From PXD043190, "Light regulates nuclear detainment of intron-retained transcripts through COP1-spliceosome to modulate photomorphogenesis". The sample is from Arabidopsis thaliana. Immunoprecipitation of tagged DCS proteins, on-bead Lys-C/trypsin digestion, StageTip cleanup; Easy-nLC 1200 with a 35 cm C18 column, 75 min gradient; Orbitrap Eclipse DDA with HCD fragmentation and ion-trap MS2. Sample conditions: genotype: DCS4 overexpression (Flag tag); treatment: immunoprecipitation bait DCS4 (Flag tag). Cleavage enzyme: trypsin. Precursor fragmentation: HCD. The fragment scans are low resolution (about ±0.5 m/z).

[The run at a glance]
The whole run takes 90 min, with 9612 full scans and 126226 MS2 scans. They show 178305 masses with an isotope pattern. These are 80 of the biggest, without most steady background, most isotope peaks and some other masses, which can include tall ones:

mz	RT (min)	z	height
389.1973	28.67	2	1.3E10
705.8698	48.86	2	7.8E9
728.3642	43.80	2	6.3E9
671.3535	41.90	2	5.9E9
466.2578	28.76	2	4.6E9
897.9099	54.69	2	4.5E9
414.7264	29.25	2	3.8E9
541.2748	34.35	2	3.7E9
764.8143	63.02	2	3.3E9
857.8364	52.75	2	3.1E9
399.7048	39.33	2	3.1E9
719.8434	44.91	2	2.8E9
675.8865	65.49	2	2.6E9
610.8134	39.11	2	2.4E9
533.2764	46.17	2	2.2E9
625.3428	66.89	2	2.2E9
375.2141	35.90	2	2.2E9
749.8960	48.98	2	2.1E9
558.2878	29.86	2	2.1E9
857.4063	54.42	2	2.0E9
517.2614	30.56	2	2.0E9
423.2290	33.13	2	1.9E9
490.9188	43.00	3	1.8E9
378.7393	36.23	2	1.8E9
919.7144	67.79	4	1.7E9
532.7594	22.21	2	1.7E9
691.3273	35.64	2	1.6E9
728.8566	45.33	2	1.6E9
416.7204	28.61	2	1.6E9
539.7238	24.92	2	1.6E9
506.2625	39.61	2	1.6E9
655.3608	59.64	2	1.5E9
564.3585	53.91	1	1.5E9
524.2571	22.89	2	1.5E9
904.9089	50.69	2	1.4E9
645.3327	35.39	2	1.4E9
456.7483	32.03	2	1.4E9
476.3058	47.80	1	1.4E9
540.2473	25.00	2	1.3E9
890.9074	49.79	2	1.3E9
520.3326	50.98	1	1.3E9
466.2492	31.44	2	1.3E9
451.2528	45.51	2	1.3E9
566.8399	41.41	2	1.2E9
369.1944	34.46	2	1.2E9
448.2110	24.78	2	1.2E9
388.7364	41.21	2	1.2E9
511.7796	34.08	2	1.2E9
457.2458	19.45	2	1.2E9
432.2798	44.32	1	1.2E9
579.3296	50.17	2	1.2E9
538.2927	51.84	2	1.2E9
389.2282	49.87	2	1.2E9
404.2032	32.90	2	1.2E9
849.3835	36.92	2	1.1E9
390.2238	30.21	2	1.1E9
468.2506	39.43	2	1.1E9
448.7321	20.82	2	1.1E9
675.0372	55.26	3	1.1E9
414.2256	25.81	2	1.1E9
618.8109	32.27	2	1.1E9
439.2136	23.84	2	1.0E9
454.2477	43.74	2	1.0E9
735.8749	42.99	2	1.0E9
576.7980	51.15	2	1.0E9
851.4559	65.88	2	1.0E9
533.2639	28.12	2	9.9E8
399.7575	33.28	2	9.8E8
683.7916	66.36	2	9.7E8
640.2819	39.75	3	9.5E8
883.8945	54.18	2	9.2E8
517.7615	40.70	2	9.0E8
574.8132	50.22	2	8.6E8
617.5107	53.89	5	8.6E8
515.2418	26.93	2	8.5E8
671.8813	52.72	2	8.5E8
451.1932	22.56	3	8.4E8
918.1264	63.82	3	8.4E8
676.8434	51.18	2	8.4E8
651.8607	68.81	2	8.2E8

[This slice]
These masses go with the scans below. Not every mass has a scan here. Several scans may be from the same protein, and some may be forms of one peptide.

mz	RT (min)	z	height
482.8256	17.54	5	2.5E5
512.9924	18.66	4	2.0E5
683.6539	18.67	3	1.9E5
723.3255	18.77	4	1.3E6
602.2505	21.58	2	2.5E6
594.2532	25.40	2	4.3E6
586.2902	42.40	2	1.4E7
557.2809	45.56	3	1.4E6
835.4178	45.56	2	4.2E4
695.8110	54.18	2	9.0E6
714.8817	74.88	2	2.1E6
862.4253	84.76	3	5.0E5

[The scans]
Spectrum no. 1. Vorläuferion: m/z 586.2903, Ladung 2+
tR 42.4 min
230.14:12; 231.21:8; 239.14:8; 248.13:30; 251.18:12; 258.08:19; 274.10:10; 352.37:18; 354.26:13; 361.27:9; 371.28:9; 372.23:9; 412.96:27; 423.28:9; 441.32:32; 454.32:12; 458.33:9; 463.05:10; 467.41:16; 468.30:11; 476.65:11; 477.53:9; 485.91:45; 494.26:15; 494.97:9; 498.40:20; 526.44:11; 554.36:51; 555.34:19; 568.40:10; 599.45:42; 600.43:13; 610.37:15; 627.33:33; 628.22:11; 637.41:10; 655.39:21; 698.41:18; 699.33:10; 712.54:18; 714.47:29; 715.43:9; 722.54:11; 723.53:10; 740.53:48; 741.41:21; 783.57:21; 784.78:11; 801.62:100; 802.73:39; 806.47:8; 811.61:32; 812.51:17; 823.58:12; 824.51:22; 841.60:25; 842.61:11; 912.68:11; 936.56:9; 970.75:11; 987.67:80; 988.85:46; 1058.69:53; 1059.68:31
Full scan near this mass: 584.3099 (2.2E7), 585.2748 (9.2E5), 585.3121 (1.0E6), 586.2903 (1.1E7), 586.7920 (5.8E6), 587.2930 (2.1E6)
Shortlist:
  IAWSDTHITQ: high
Protein: Probable xyloglucan endotransglucosylase/hydrolase protein 7 (XTH7, Q8LER3)
Assignments: 248.13 [y2+]; 361.27 [y3+]; 371.28 [b3+]; 458.33 [b4+]; 498.40 [y4+]; 599.45 [y5+]; 600.43 [y5+ 13C]; 714.47 [y6+]; 715.43 [y6+ 13C]; 783.57 [y7-H2O+ or a7+]; 801.62 [y7+]; 802.73 [y7+ 13C]; 811.61 [b7+]; 812.51 [b7+ 13C]; 987.67 [y8+]; 988.85 [y8+ 13C]; 1058.69 [y9+]; 1059.68 [y9+ 13C]

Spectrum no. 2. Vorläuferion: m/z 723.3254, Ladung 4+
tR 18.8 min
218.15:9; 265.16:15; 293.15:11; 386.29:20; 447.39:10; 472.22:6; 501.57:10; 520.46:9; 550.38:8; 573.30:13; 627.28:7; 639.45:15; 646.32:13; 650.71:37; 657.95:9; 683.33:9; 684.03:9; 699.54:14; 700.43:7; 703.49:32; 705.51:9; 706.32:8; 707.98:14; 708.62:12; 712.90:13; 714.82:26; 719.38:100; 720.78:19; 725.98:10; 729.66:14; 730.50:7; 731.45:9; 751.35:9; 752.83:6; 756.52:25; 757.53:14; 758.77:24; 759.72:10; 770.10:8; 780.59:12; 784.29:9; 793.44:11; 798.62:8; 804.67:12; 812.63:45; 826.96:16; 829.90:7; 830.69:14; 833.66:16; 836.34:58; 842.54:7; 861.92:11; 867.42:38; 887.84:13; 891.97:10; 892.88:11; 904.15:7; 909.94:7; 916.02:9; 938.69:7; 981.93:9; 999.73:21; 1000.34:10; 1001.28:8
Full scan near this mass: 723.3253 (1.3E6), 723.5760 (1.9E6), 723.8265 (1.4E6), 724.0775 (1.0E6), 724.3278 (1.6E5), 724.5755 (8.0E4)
Shortlist:
  YETSHSHSSTGGTGSHGNVGGHGGGAGAPAAK: high
Protein: Nodulin-related protein 1 (NRP1, Q9ZQ80)
Assignments: 218.15 [y2+]; 265.16 [a2+]; 293.15 [b2+]; 386.29 [y4+]; 447.39 [y11++]; 501.57 [y18+++]; 573.30 [y21+++]; 639.45 [y16++]; 684.03 [y25+++]; 699.54 [y9+]; 700.43 [y9+ 13C]; 705.51 [b6+]; 707.98 [y17++]; 751.35 [y18++]; 756.52 [y10+]; 757.53 [y10+ 13C]; 758.77 [y27+++]; 830.69 [y20++]; 836.34 [b17++]; 842.54 [b7+]; 887.84 [y22++]; 892.88 [b18++]; 981.93 [y24++]; 999.73 [b21++]

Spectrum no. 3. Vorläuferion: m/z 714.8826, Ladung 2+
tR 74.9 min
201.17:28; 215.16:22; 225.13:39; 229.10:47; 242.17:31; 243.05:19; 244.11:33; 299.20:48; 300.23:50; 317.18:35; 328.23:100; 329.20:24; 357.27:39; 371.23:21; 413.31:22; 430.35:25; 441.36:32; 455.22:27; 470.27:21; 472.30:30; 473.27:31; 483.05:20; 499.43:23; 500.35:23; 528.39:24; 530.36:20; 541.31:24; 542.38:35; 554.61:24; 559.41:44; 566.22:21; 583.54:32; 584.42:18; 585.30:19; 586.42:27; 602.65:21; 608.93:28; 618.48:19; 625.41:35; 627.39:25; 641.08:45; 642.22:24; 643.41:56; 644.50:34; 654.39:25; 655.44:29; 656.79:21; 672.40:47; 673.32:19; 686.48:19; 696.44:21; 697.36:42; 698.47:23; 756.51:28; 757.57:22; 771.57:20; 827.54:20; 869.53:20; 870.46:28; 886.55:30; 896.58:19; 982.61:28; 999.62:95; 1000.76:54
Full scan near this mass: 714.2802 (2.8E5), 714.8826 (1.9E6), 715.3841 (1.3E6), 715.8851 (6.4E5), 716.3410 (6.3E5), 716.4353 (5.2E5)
Shortlist:
  LDVLSDLNEIQLG: high
Protein: Adenylosuccinate synthetase, chloroplastic (PURA, Q96529)
Assignments: 201.17 [a2+]; 229.10 [b2+]; 299.20 [y3-H2O+]; 300.23 [a3+]; 317.18 [y3+]; 328.23 [b3+]; 413.31 [a4+ or y4-NH3+]; 430.35 [y4+]; 441.36 [b4+]; 528.39 [b5+]; 559.41 [y5+]; 625.41 [b6-H2O+]; 643.41 [b6+]; 655.44 [y6-H2O+]; 756.51 [b7+]; 870.46 [b8+]; 982.61 [b9-NH3+]; 999.62 [b9+]; 1000.76 [b9+ 13C]

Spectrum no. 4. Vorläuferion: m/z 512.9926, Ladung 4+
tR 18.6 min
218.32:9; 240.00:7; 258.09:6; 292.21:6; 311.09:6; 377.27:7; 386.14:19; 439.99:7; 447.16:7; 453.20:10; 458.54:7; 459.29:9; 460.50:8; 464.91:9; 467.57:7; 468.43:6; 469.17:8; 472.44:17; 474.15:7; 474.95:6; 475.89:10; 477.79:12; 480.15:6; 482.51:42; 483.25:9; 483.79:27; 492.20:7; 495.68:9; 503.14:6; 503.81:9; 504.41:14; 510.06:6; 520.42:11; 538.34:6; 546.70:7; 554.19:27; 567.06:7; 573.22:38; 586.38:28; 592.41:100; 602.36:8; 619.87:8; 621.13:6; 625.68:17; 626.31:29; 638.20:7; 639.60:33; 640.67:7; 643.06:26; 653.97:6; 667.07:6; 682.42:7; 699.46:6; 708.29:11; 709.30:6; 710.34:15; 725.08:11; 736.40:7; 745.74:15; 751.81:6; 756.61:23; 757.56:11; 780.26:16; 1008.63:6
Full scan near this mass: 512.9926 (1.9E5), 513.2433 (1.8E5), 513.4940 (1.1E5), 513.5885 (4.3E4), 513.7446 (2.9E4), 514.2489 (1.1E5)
Compared with scan 2, the neutral mass is about 841.33 Da lighter. Recurring here: that scan's y2+, y4+, y9+, y10+, y16++, y17++ and y21+++.
Shortlist:
  SSTGGTGSHGNVGGHGGGAGAPAAK: high
Protein: Nodulin-related protein 1 (NRP1, Q9ZQ80)
Assignments: 218.32 [y2+]; 386.14 [y4+]; 472.44 [b11++ or y17+++]; 475.89 [y12++]; 504.41 [y13++]; 554.19 [y20+++ or y14++]; 573.22 [y21+++]; 592.41 [y22+++]; 625.68 [y23+++]; 639.60 [y16++]; 682.42 [y9-NH3+]; 699.46 [y9+]; 708.29 [y17++]; 756.61 [y10+]; 757.56 [y10+ 13C]; 780.26 [y19++]

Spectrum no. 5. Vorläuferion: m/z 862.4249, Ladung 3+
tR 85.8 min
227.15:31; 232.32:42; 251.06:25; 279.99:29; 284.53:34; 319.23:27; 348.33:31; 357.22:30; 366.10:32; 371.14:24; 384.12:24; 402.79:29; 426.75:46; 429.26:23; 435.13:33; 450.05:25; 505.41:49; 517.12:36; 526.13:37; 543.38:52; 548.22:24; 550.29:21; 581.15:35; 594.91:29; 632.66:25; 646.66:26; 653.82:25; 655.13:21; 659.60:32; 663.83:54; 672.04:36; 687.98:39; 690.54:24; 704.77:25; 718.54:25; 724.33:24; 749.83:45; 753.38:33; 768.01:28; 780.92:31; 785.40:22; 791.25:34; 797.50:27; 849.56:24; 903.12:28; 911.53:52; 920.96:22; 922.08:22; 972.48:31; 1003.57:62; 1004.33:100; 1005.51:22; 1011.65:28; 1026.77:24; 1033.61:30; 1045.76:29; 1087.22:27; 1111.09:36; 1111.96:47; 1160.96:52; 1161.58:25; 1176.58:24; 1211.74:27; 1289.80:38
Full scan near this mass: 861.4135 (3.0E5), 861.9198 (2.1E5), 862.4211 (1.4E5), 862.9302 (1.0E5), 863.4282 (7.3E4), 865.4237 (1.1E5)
Shortlist: not identified

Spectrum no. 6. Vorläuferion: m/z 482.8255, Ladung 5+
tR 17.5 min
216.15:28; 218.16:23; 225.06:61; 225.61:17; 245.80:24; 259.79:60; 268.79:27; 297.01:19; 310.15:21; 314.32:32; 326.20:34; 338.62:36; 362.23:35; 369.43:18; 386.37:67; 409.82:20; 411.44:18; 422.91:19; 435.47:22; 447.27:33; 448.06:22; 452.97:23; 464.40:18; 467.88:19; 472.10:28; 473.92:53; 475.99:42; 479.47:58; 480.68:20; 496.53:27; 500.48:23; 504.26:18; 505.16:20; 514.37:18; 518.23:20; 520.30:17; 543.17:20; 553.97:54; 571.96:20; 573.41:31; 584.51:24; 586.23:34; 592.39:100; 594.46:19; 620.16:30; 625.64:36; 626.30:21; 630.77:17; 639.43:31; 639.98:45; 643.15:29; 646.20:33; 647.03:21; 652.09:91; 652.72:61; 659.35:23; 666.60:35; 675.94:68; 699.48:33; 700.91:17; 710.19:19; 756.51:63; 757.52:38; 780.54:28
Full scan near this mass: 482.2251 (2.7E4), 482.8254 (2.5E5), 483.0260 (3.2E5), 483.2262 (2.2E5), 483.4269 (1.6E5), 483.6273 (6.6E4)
Compared with scan 4, this peptide measures about 361.15 Da heavier. Recurring here: scan 4's y2+, y4+, y9+, y10+ and y16++.
Shortlist:
  HSHSSTGGTGSHGNVGGHGGGAGAPAAK: high
Protein: Nodulin-related protein 1 (NRP1, Q9ZQ80)
Assignments: 218.16 [y2+]; 268.79 [b5++]; 362.23 [b3+]; 386.37 [y4+]; 479.47 [p-H2O^5]; 514.37 [y6+]; 553.97 [y14++]; 639.43 [y16++]; 699.48 [y9+]; 756.51 [y10+]; 757.52 [y10+ 13C]

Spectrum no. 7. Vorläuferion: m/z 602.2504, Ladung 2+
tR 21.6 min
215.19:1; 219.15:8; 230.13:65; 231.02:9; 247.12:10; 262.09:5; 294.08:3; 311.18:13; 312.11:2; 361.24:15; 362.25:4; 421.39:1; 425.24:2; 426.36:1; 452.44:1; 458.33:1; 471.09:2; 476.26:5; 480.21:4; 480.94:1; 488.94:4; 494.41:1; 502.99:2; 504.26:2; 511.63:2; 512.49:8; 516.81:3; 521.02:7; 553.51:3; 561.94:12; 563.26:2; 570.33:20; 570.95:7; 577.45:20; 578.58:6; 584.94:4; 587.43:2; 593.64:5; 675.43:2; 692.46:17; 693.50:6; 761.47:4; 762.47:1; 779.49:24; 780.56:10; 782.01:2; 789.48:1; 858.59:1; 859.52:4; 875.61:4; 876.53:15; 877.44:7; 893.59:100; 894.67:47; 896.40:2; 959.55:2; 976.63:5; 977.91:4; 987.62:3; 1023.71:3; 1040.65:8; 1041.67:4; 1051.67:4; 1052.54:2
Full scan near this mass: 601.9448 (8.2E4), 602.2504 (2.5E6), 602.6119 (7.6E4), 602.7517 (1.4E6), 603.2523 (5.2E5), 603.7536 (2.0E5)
Shortlist:
  YM(ox)NSDTDSVR: high
Protein: Probable xyloglucan endotransglucosylase/hydrolase protein 7 (XTH7, Q8LER3)
Assignments: 311.18 [b2+]; 361.24 [y3+]; 362.25 [y3+ 13C]; 476.26 [y4+]; 521.02 [y9++]; 577.45 [y5+]; 578.58 [y5+ 13C]; 692.46 [y6+]; 693.50 [y6+ 13C]; 761.47 [y7-H2O+]; 779.49 [y7+]; 780.56 [y7+ 13C]; 875.61 [y8-H2O+]; 876.53 [y8-NH3+]; 877.44 [y8-NH3+ 13C]; 893.59 [y8+]; 894.67 [y8+ 13C]; 1040.65 [y9+]; 1041.67 [y9+ 13C]

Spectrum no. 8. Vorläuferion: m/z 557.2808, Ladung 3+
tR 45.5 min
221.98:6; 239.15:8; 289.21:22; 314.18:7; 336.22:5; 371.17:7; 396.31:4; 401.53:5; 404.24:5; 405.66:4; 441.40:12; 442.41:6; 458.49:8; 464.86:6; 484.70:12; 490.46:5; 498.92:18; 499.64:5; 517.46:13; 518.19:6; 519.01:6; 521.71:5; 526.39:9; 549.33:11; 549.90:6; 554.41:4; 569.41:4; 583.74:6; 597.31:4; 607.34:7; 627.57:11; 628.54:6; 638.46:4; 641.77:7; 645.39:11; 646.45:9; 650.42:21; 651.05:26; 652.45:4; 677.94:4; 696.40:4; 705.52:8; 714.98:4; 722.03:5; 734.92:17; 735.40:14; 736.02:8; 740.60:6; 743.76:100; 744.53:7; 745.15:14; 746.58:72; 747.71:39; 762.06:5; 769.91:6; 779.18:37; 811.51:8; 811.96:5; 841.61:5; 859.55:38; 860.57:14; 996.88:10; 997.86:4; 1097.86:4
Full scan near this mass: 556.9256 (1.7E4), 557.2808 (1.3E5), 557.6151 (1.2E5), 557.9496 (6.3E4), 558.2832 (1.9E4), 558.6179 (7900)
Relative to scan 1, this peptide measures about 498.25 Da heavier. The peaks in common include that scan's b4+ and b7+. Moved by the same mass: that scan's y2+ to 746.58 (y7+ here), y3+ to 859.55 (y8+ here), y4+ to 996.88 (y9+ here), y5+ to 1097.86 (y10+ here).
Shortlist:
  IAWSDTHITQIDGGR: high
Protein: Probable xyloglucan endotransglucosylase/hydrolase protein 7 (XTH7, Q8LER3)
Assignments: 289.21 [y3+]; 404.24 [y4+]; 458.49 [b4+]; 498.92 [y9++]; 517.46 [y5+]; 549.33 [y10++]; 627.57 [y6-H2O+]; 645.39 [y6+]; 650.42 [y12++]; 743.76 [y13++]; 746.58 [y7+]; 747.71 [y7+ 13C]; 779.18 [y14++]; 811.51 [b7+]; 859.55 [y8+]; 860.57 [y8+ 13C]; 996.88 [y9+]; 997.86 [y9+ 13C]; 1097.86 [y10+]

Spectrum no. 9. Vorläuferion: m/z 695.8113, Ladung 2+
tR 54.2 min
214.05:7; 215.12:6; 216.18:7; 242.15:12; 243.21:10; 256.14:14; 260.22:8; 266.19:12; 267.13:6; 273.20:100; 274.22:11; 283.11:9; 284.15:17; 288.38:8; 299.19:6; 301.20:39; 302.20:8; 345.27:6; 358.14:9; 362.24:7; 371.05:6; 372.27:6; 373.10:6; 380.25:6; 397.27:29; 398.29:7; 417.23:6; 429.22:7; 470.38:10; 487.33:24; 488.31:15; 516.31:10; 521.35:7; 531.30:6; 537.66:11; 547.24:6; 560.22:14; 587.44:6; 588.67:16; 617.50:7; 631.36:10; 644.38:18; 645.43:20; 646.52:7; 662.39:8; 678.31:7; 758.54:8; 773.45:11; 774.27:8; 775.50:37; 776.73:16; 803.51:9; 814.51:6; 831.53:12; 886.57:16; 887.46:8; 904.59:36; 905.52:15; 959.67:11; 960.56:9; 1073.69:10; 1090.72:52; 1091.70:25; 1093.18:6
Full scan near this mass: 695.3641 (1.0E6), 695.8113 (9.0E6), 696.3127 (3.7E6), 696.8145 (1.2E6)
Shortlist:
  NWWEGSAYHQL: high
Protein: Probable xyloglucan endotransglucosylase/hydrolase protein 7 (XTH7, Q8LER3)
Assignments: 242.15 [y2-H2O+]; 260.22 [y2+]; 273.20 [a2+]; 283.11 [b2-H2O+]; 284.15 [b2-NH3+]; 301.20 [b2+]; 380.25 [y3-NH3+]; 397.27 [y3+]; 398.29 [y3+ 13C]; 470.38 [b3-NH3+]; 487.33 [b3+]; 560.22 [y4+]; 631.36 [y5+]; 758.54 [y7-NH3+]; 775.50 [y7+]; 814.51 [b7-NH3+]; 831.53 [b7+]; 886.57 [y8-H2O+]; 887.46 [y8-H2O+ 13C]; 904.59 [y8+]; 905.52 [y8+ 13C]; 1090.72 [y9+]; 1091.70 [y9+ 13C]

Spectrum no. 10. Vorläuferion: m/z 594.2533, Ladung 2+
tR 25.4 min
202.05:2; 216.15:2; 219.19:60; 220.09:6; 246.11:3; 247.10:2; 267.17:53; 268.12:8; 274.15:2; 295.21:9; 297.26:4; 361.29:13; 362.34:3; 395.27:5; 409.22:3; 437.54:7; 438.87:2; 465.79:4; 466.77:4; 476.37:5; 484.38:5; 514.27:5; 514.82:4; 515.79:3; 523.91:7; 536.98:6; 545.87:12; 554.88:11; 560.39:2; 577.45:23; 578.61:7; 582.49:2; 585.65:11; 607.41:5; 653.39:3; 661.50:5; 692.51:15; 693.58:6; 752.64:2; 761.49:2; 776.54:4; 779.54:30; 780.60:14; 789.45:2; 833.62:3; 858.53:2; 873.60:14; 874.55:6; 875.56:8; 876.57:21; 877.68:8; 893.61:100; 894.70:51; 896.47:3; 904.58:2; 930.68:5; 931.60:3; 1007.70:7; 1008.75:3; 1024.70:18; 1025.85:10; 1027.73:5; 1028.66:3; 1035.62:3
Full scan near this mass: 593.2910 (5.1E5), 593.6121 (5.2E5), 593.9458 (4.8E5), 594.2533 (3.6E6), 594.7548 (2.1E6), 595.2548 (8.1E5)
Compared with scan 7, the neutral mass is about 15.99 Da lighter. Recurring here: scan 7's y3+, y4+, y5+, y6+, y7+ and y8+. Shifted by that mass: that scan's b2+ to 295.21, y9+ to 1024.70.
Shortlist:
  YMNSDTDSVR: high
Protein: Probable xyloglucan endotransglucosylase/hydrolase protein 7 (XTH7, Q8LER3)
Assignments: 267.17 [a2+]; 295.21 [b2+]; 361.29 [y3+]; 362.34 [y3+ 13C]; 409.22 [b3+]; 476.37 [y4+]; 560.39 [y5-NH3+]; 577.45 [y5+]; 578.61 [y5+ 13C]; 585.65 [p-H2O++]; 692.51 [y6+]; 693.58 [y6+ 13C]; 761.49 [y7-H2O+]; 779.54 [y7+]; 780.60 [y7+ 13C]; 875.56 [y8-H2O+]; 876.57 [y8-NH3+]; 877.68 [y8-NH3+ 13C]; 893.61 [y8+]; 894.70 [y8+ 13C]; 896.47 [b8-H2O+]; 1024.70 [y9+]; 1025.85 [y9+ 13C]

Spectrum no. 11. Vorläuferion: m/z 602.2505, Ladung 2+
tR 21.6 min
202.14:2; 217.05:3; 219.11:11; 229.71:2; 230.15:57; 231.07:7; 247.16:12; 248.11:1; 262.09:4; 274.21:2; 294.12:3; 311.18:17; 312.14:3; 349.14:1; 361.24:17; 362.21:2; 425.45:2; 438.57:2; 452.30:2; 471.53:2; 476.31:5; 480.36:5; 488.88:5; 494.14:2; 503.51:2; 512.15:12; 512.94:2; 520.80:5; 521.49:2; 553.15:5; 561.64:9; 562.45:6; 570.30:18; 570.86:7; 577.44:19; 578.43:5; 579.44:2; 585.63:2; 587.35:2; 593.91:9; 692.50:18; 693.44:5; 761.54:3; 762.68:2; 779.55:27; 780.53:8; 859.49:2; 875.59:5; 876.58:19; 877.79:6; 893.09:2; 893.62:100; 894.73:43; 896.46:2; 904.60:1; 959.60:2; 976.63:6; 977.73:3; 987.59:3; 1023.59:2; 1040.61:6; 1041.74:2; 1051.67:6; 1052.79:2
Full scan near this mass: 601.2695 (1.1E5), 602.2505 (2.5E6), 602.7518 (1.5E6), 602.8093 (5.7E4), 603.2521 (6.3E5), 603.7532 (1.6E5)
Same precursor as scan 7 and at about the same time. Shared peaks include that scan's y3+, y4+, y5+, y6+, y7+, y8+, y9+ and y9++.
Shortlist:
  YM(ox)NSDTDSVR: high
Protein: Probable xyloglucan endotransglucosylase/hydrolase protein 7 (XTH7, Q8LER3)
Assignments: 274.21 [y2+]; 311.18 [b2+]; 361.24 [y3+]; 362.21 [y3+ 13C]; 476.31 [y4+]; 512.15 [b4+ or y9-H2O++]; 520.80 [y9++]; 577.44 [y5+]; 578.43 [y5+ 13C]; 692.50 [y6+]; 693.44 [y6+ 13C]; 761.54 [y7-H2O+]; 779.55 [y7+]; 780.53 [y7+ 13C]; 875.59 [y8-H2O+]; 876.58 [y8-NH3+]; 893.62 [y8+]; 894.73 [y8+ 13C]; 1040.61 [y9+]; 1041.74 [y9+ 13C]

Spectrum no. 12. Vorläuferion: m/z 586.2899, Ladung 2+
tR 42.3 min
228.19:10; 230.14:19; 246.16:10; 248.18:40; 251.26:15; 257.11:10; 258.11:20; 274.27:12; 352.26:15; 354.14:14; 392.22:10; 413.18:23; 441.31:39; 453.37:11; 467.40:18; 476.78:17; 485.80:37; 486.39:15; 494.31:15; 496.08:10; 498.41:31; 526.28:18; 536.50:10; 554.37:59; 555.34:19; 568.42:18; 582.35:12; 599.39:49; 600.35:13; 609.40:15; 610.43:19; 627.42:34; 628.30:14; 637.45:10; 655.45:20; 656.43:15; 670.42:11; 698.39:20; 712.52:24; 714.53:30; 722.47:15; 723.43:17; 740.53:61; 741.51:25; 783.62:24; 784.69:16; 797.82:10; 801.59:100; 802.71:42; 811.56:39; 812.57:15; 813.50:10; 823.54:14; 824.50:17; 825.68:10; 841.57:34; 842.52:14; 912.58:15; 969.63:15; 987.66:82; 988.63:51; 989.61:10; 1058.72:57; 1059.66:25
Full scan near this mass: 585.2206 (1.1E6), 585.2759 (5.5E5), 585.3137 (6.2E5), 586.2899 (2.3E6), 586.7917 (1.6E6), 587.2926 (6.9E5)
The same precursor as scan 1 and at about the same time. Shared peaks include scan 1's b7+, y2+, y4+, y5+, y6+, y7+, y8+ and y9+.
Shortlist:
  IAWSDTHITQ: high
Protein: Probable xyloglucan endotransglucosylase/hydrolase protein 7 (XTH7, Q8LER3)
Assignments: 248.18 [y2+]; 498.41 [y4+]; 599.39 [y5+]; 600.35 [y5+ 13C]; 714.53 [y6+]; 801.59 [y7+]; 802.71 [y7+ 13C]; 811.56 [b7+]; 812.57 [b7+ 13C]; 969.63 [y8-H2O+]; 987.66 [y8+]; 988.63 [y8+ 13C]; 1058.72 [y9+]; 1059.66 [y9+ 13C]

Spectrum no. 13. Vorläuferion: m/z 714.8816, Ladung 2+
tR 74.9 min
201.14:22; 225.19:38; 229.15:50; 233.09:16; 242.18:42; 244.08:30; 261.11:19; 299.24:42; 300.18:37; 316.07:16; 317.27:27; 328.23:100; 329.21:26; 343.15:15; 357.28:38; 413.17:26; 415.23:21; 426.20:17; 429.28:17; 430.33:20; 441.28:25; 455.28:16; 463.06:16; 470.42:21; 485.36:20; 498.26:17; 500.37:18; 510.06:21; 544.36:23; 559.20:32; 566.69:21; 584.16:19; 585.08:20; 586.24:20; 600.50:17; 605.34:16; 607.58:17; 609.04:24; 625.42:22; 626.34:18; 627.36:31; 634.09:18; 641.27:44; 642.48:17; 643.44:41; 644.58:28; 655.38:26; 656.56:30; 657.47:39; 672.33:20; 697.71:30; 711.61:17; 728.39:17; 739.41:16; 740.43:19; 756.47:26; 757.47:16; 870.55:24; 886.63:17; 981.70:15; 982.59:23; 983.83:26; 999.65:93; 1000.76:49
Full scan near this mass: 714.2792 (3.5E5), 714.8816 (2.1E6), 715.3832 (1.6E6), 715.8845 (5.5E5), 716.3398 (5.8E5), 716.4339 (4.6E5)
The same precursor as scan 3 and at about the same time. Shared peaks include that scan's b4+, b6+, b7+, b8+, b9+, y3+, y4+ and y5+.
Shortlist:
  LDVLSDLNEIQLG: high
Protein: Adenylosuccinate synthetase, chloroplastic (PURA, Q96529)
Assignments: 201.14 [a2+]; 229.15 [b2+]; 299.24 [y3-H2O+]; 317.27 [y3+]; 328.23 [b3+]; 430.33 [y4+]; 441.28 [b4+]; 500.37 [a5+]; 559.20 [y5+]; 625.42 [b6-H2O+]; 643.44 [b6+]; 655.38 [y6-H2O+]; 756.47 [b7+]; 757.47 [b7+ 13C]; 870.55 [b8+]; 982.59 [b9-NH3+]; 999.65 [b9+]; 1000.76 [b9+ 13C]

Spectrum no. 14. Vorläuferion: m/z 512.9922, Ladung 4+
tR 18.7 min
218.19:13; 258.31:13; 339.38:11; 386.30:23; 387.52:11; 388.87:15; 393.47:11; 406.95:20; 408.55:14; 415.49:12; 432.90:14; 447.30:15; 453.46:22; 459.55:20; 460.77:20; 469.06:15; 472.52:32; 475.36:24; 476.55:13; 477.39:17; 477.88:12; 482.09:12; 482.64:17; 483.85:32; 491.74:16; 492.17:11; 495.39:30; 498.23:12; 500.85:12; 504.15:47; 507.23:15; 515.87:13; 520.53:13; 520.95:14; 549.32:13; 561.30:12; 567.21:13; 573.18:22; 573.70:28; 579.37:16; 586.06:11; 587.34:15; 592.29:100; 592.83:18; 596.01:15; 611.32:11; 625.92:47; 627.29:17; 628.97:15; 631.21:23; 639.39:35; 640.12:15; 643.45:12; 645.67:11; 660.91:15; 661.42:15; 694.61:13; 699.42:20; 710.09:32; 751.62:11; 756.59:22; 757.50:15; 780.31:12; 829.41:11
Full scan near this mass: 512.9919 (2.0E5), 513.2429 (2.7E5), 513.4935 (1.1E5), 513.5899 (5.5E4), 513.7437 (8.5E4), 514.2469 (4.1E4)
Same precursor as scan 4 and at about the same time. The peaks in common include scan 4's y2+, y4+, y9+, y10+, y13++, y16++, y22+++ and y23+++.
Shortlist:
  SSTGGTGSHGNVGGHGGGAGAPAAK: high
Protein: Nodulin-related protein 1 (NRP1, Q9ZQ80)
Assignments: 218.19 [y2+]; 386.30 [y4+]; 472.52 [y17+++ or b11++]; 504.15 [y13++]; 592.29 [y22+++]; 625.92 [y23+++]; 639.39 [y16++]; 699.42 [y9+]; 751.62 [y18++]; 756.59 [y10+]; 829.41 [b10+]

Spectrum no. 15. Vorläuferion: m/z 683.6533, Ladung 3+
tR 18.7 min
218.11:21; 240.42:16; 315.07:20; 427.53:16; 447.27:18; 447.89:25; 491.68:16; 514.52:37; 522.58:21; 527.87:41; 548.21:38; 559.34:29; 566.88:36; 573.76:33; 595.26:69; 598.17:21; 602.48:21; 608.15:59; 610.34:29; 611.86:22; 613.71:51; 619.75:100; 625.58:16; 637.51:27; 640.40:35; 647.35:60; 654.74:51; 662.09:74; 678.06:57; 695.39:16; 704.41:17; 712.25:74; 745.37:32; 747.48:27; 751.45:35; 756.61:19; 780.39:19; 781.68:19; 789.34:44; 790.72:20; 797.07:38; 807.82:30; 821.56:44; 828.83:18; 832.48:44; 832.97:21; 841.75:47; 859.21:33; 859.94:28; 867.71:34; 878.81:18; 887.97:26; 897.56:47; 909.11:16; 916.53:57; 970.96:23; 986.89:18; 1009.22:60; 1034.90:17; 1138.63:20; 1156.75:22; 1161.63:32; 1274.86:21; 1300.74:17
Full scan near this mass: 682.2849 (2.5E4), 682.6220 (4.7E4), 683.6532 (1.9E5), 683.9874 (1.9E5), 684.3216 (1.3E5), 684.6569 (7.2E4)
The same neutral mass as scan 14, at another charge and at about the same time. The peaks in common include that scan's y2+, y10+ and y18++.
Shortlist:
  SSTGGTGSHGNVGGHGGGAGAPAAK: medium
Protein: Nodulin-related protein 1 (NRP1, Q9ZQ80), if the peptide is right
Assignments: 218.11 [y2+]; 315.07 [b4-H2O+]; 447.27 [y11++]; 514.52 [y6+]; 548.21 [b7+]; 647.35 [b15++]; 654.74 [y24+++]; 678.06 [p-H2O+++]; 695.39 [b17-H2O++]; 704.41 [b17++]; 751.45 [y18++]; 756.61 [y10+]; 797.07 [b20++]; 832.48 [b21++]; 859.21 [y21++]; 916.53 [b23++]

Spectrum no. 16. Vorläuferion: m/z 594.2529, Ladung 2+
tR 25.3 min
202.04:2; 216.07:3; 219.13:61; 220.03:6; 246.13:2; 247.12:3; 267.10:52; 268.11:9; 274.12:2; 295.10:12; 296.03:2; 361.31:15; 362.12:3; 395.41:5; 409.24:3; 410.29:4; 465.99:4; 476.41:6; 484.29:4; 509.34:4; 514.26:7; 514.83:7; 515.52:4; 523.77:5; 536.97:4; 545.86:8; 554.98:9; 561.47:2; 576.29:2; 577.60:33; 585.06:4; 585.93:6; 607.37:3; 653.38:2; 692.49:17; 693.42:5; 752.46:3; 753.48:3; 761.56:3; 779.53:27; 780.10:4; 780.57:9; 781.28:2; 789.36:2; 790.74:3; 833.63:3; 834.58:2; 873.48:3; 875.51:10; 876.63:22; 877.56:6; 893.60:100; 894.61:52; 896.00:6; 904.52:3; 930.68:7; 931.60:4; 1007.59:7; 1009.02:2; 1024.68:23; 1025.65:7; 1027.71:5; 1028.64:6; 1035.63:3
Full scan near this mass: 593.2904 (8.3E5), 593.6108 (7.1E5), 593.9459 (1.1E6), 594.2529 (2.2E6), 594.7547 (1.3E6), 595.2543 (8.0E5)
The same precursor as scan 10 and at about the same time. The peaks in common include scan 10's b3+, y3+, y4+, y5+, y6+, y7+, y8+ and y9+.
Shortlist:
  YMNSDTDSVR: high
Protein: Probable xyloglucan endotransglucosylase/hydrolase protein 7 (XTH7, Q8LER3)
Assignments: 267.10 [a2+]; 295.10 [b2+]; 361.31 [y3+]; 362.12 [y3+ 13C]; 409.24 [b3+]; 476.41 [y4+]; 577.60 [y5+]; 692.49 [y6+]; 693.42 [y6+ 13C]; 761.56 [y7-H2O+]; 779.53 [y7+]; 875.51 [y8-H2O+]; 876.63 [y8-NH3+]; 877.56 [y8-NH3+ 13C]; 893.60 [y8+]; 894.61 [y8+ 13C]; 1007.59 [y9-NH3+]; 1024.68 [y9+]; 1025.65 [y9+ 13C]

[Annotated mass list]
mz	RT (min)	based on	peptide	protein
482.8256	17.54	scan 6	HSHSSTGGTGSHGNVGGHGGGAGAPAAK	NRP1
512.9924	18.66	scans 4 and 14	SSTGGTGSHGNVGGHGGGAGAPAAK	NRP1
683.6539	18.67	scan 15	SSTGGTGSHGNVGGHGGGAGAPAAK (uncertain)	NRP1, if the peptide is right
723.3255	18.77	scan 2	YETSHSHSSTGGTGSHGNVGGHGGGAGAPAAK	NRP1
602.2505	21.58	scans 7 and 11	YM(ox)NSDTDSVR	XTH7
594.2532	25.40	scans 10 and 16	YMNSDTDSVR	XTH7
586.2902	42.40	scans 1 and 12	IAWSDTHITQ	XTH7
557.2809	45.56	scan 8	IAWSDTHITQIDGGR	XTH7
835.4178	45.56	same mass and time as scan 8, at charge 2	IAWSDTHITQIDGGR	XTH7
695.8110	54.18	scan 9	NWWEGSAYHQL	XTH7
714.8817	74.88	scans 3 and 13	LDVLSDLNEIQLG	PURA
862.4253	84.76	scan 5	unassigned	-

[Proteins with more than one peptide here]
- Scans 1, 7, 8, 9, 10, 11, 12 and 16: 4 peptides of Probable xyloglucan endotransglucosylase/hydrolase protein 7 (XTH7, Q8LER3). These scans cover residues 40-54, 98-107 and 245-255 of its 293 residues.
- Scans 2, 4, 6 and 14: 3 peptides of Nodulin-related protein 1 (NRP1, Q9ZQ80). These scans cover residues 132-163 of its 187 residues. Scan 15 may belong here too.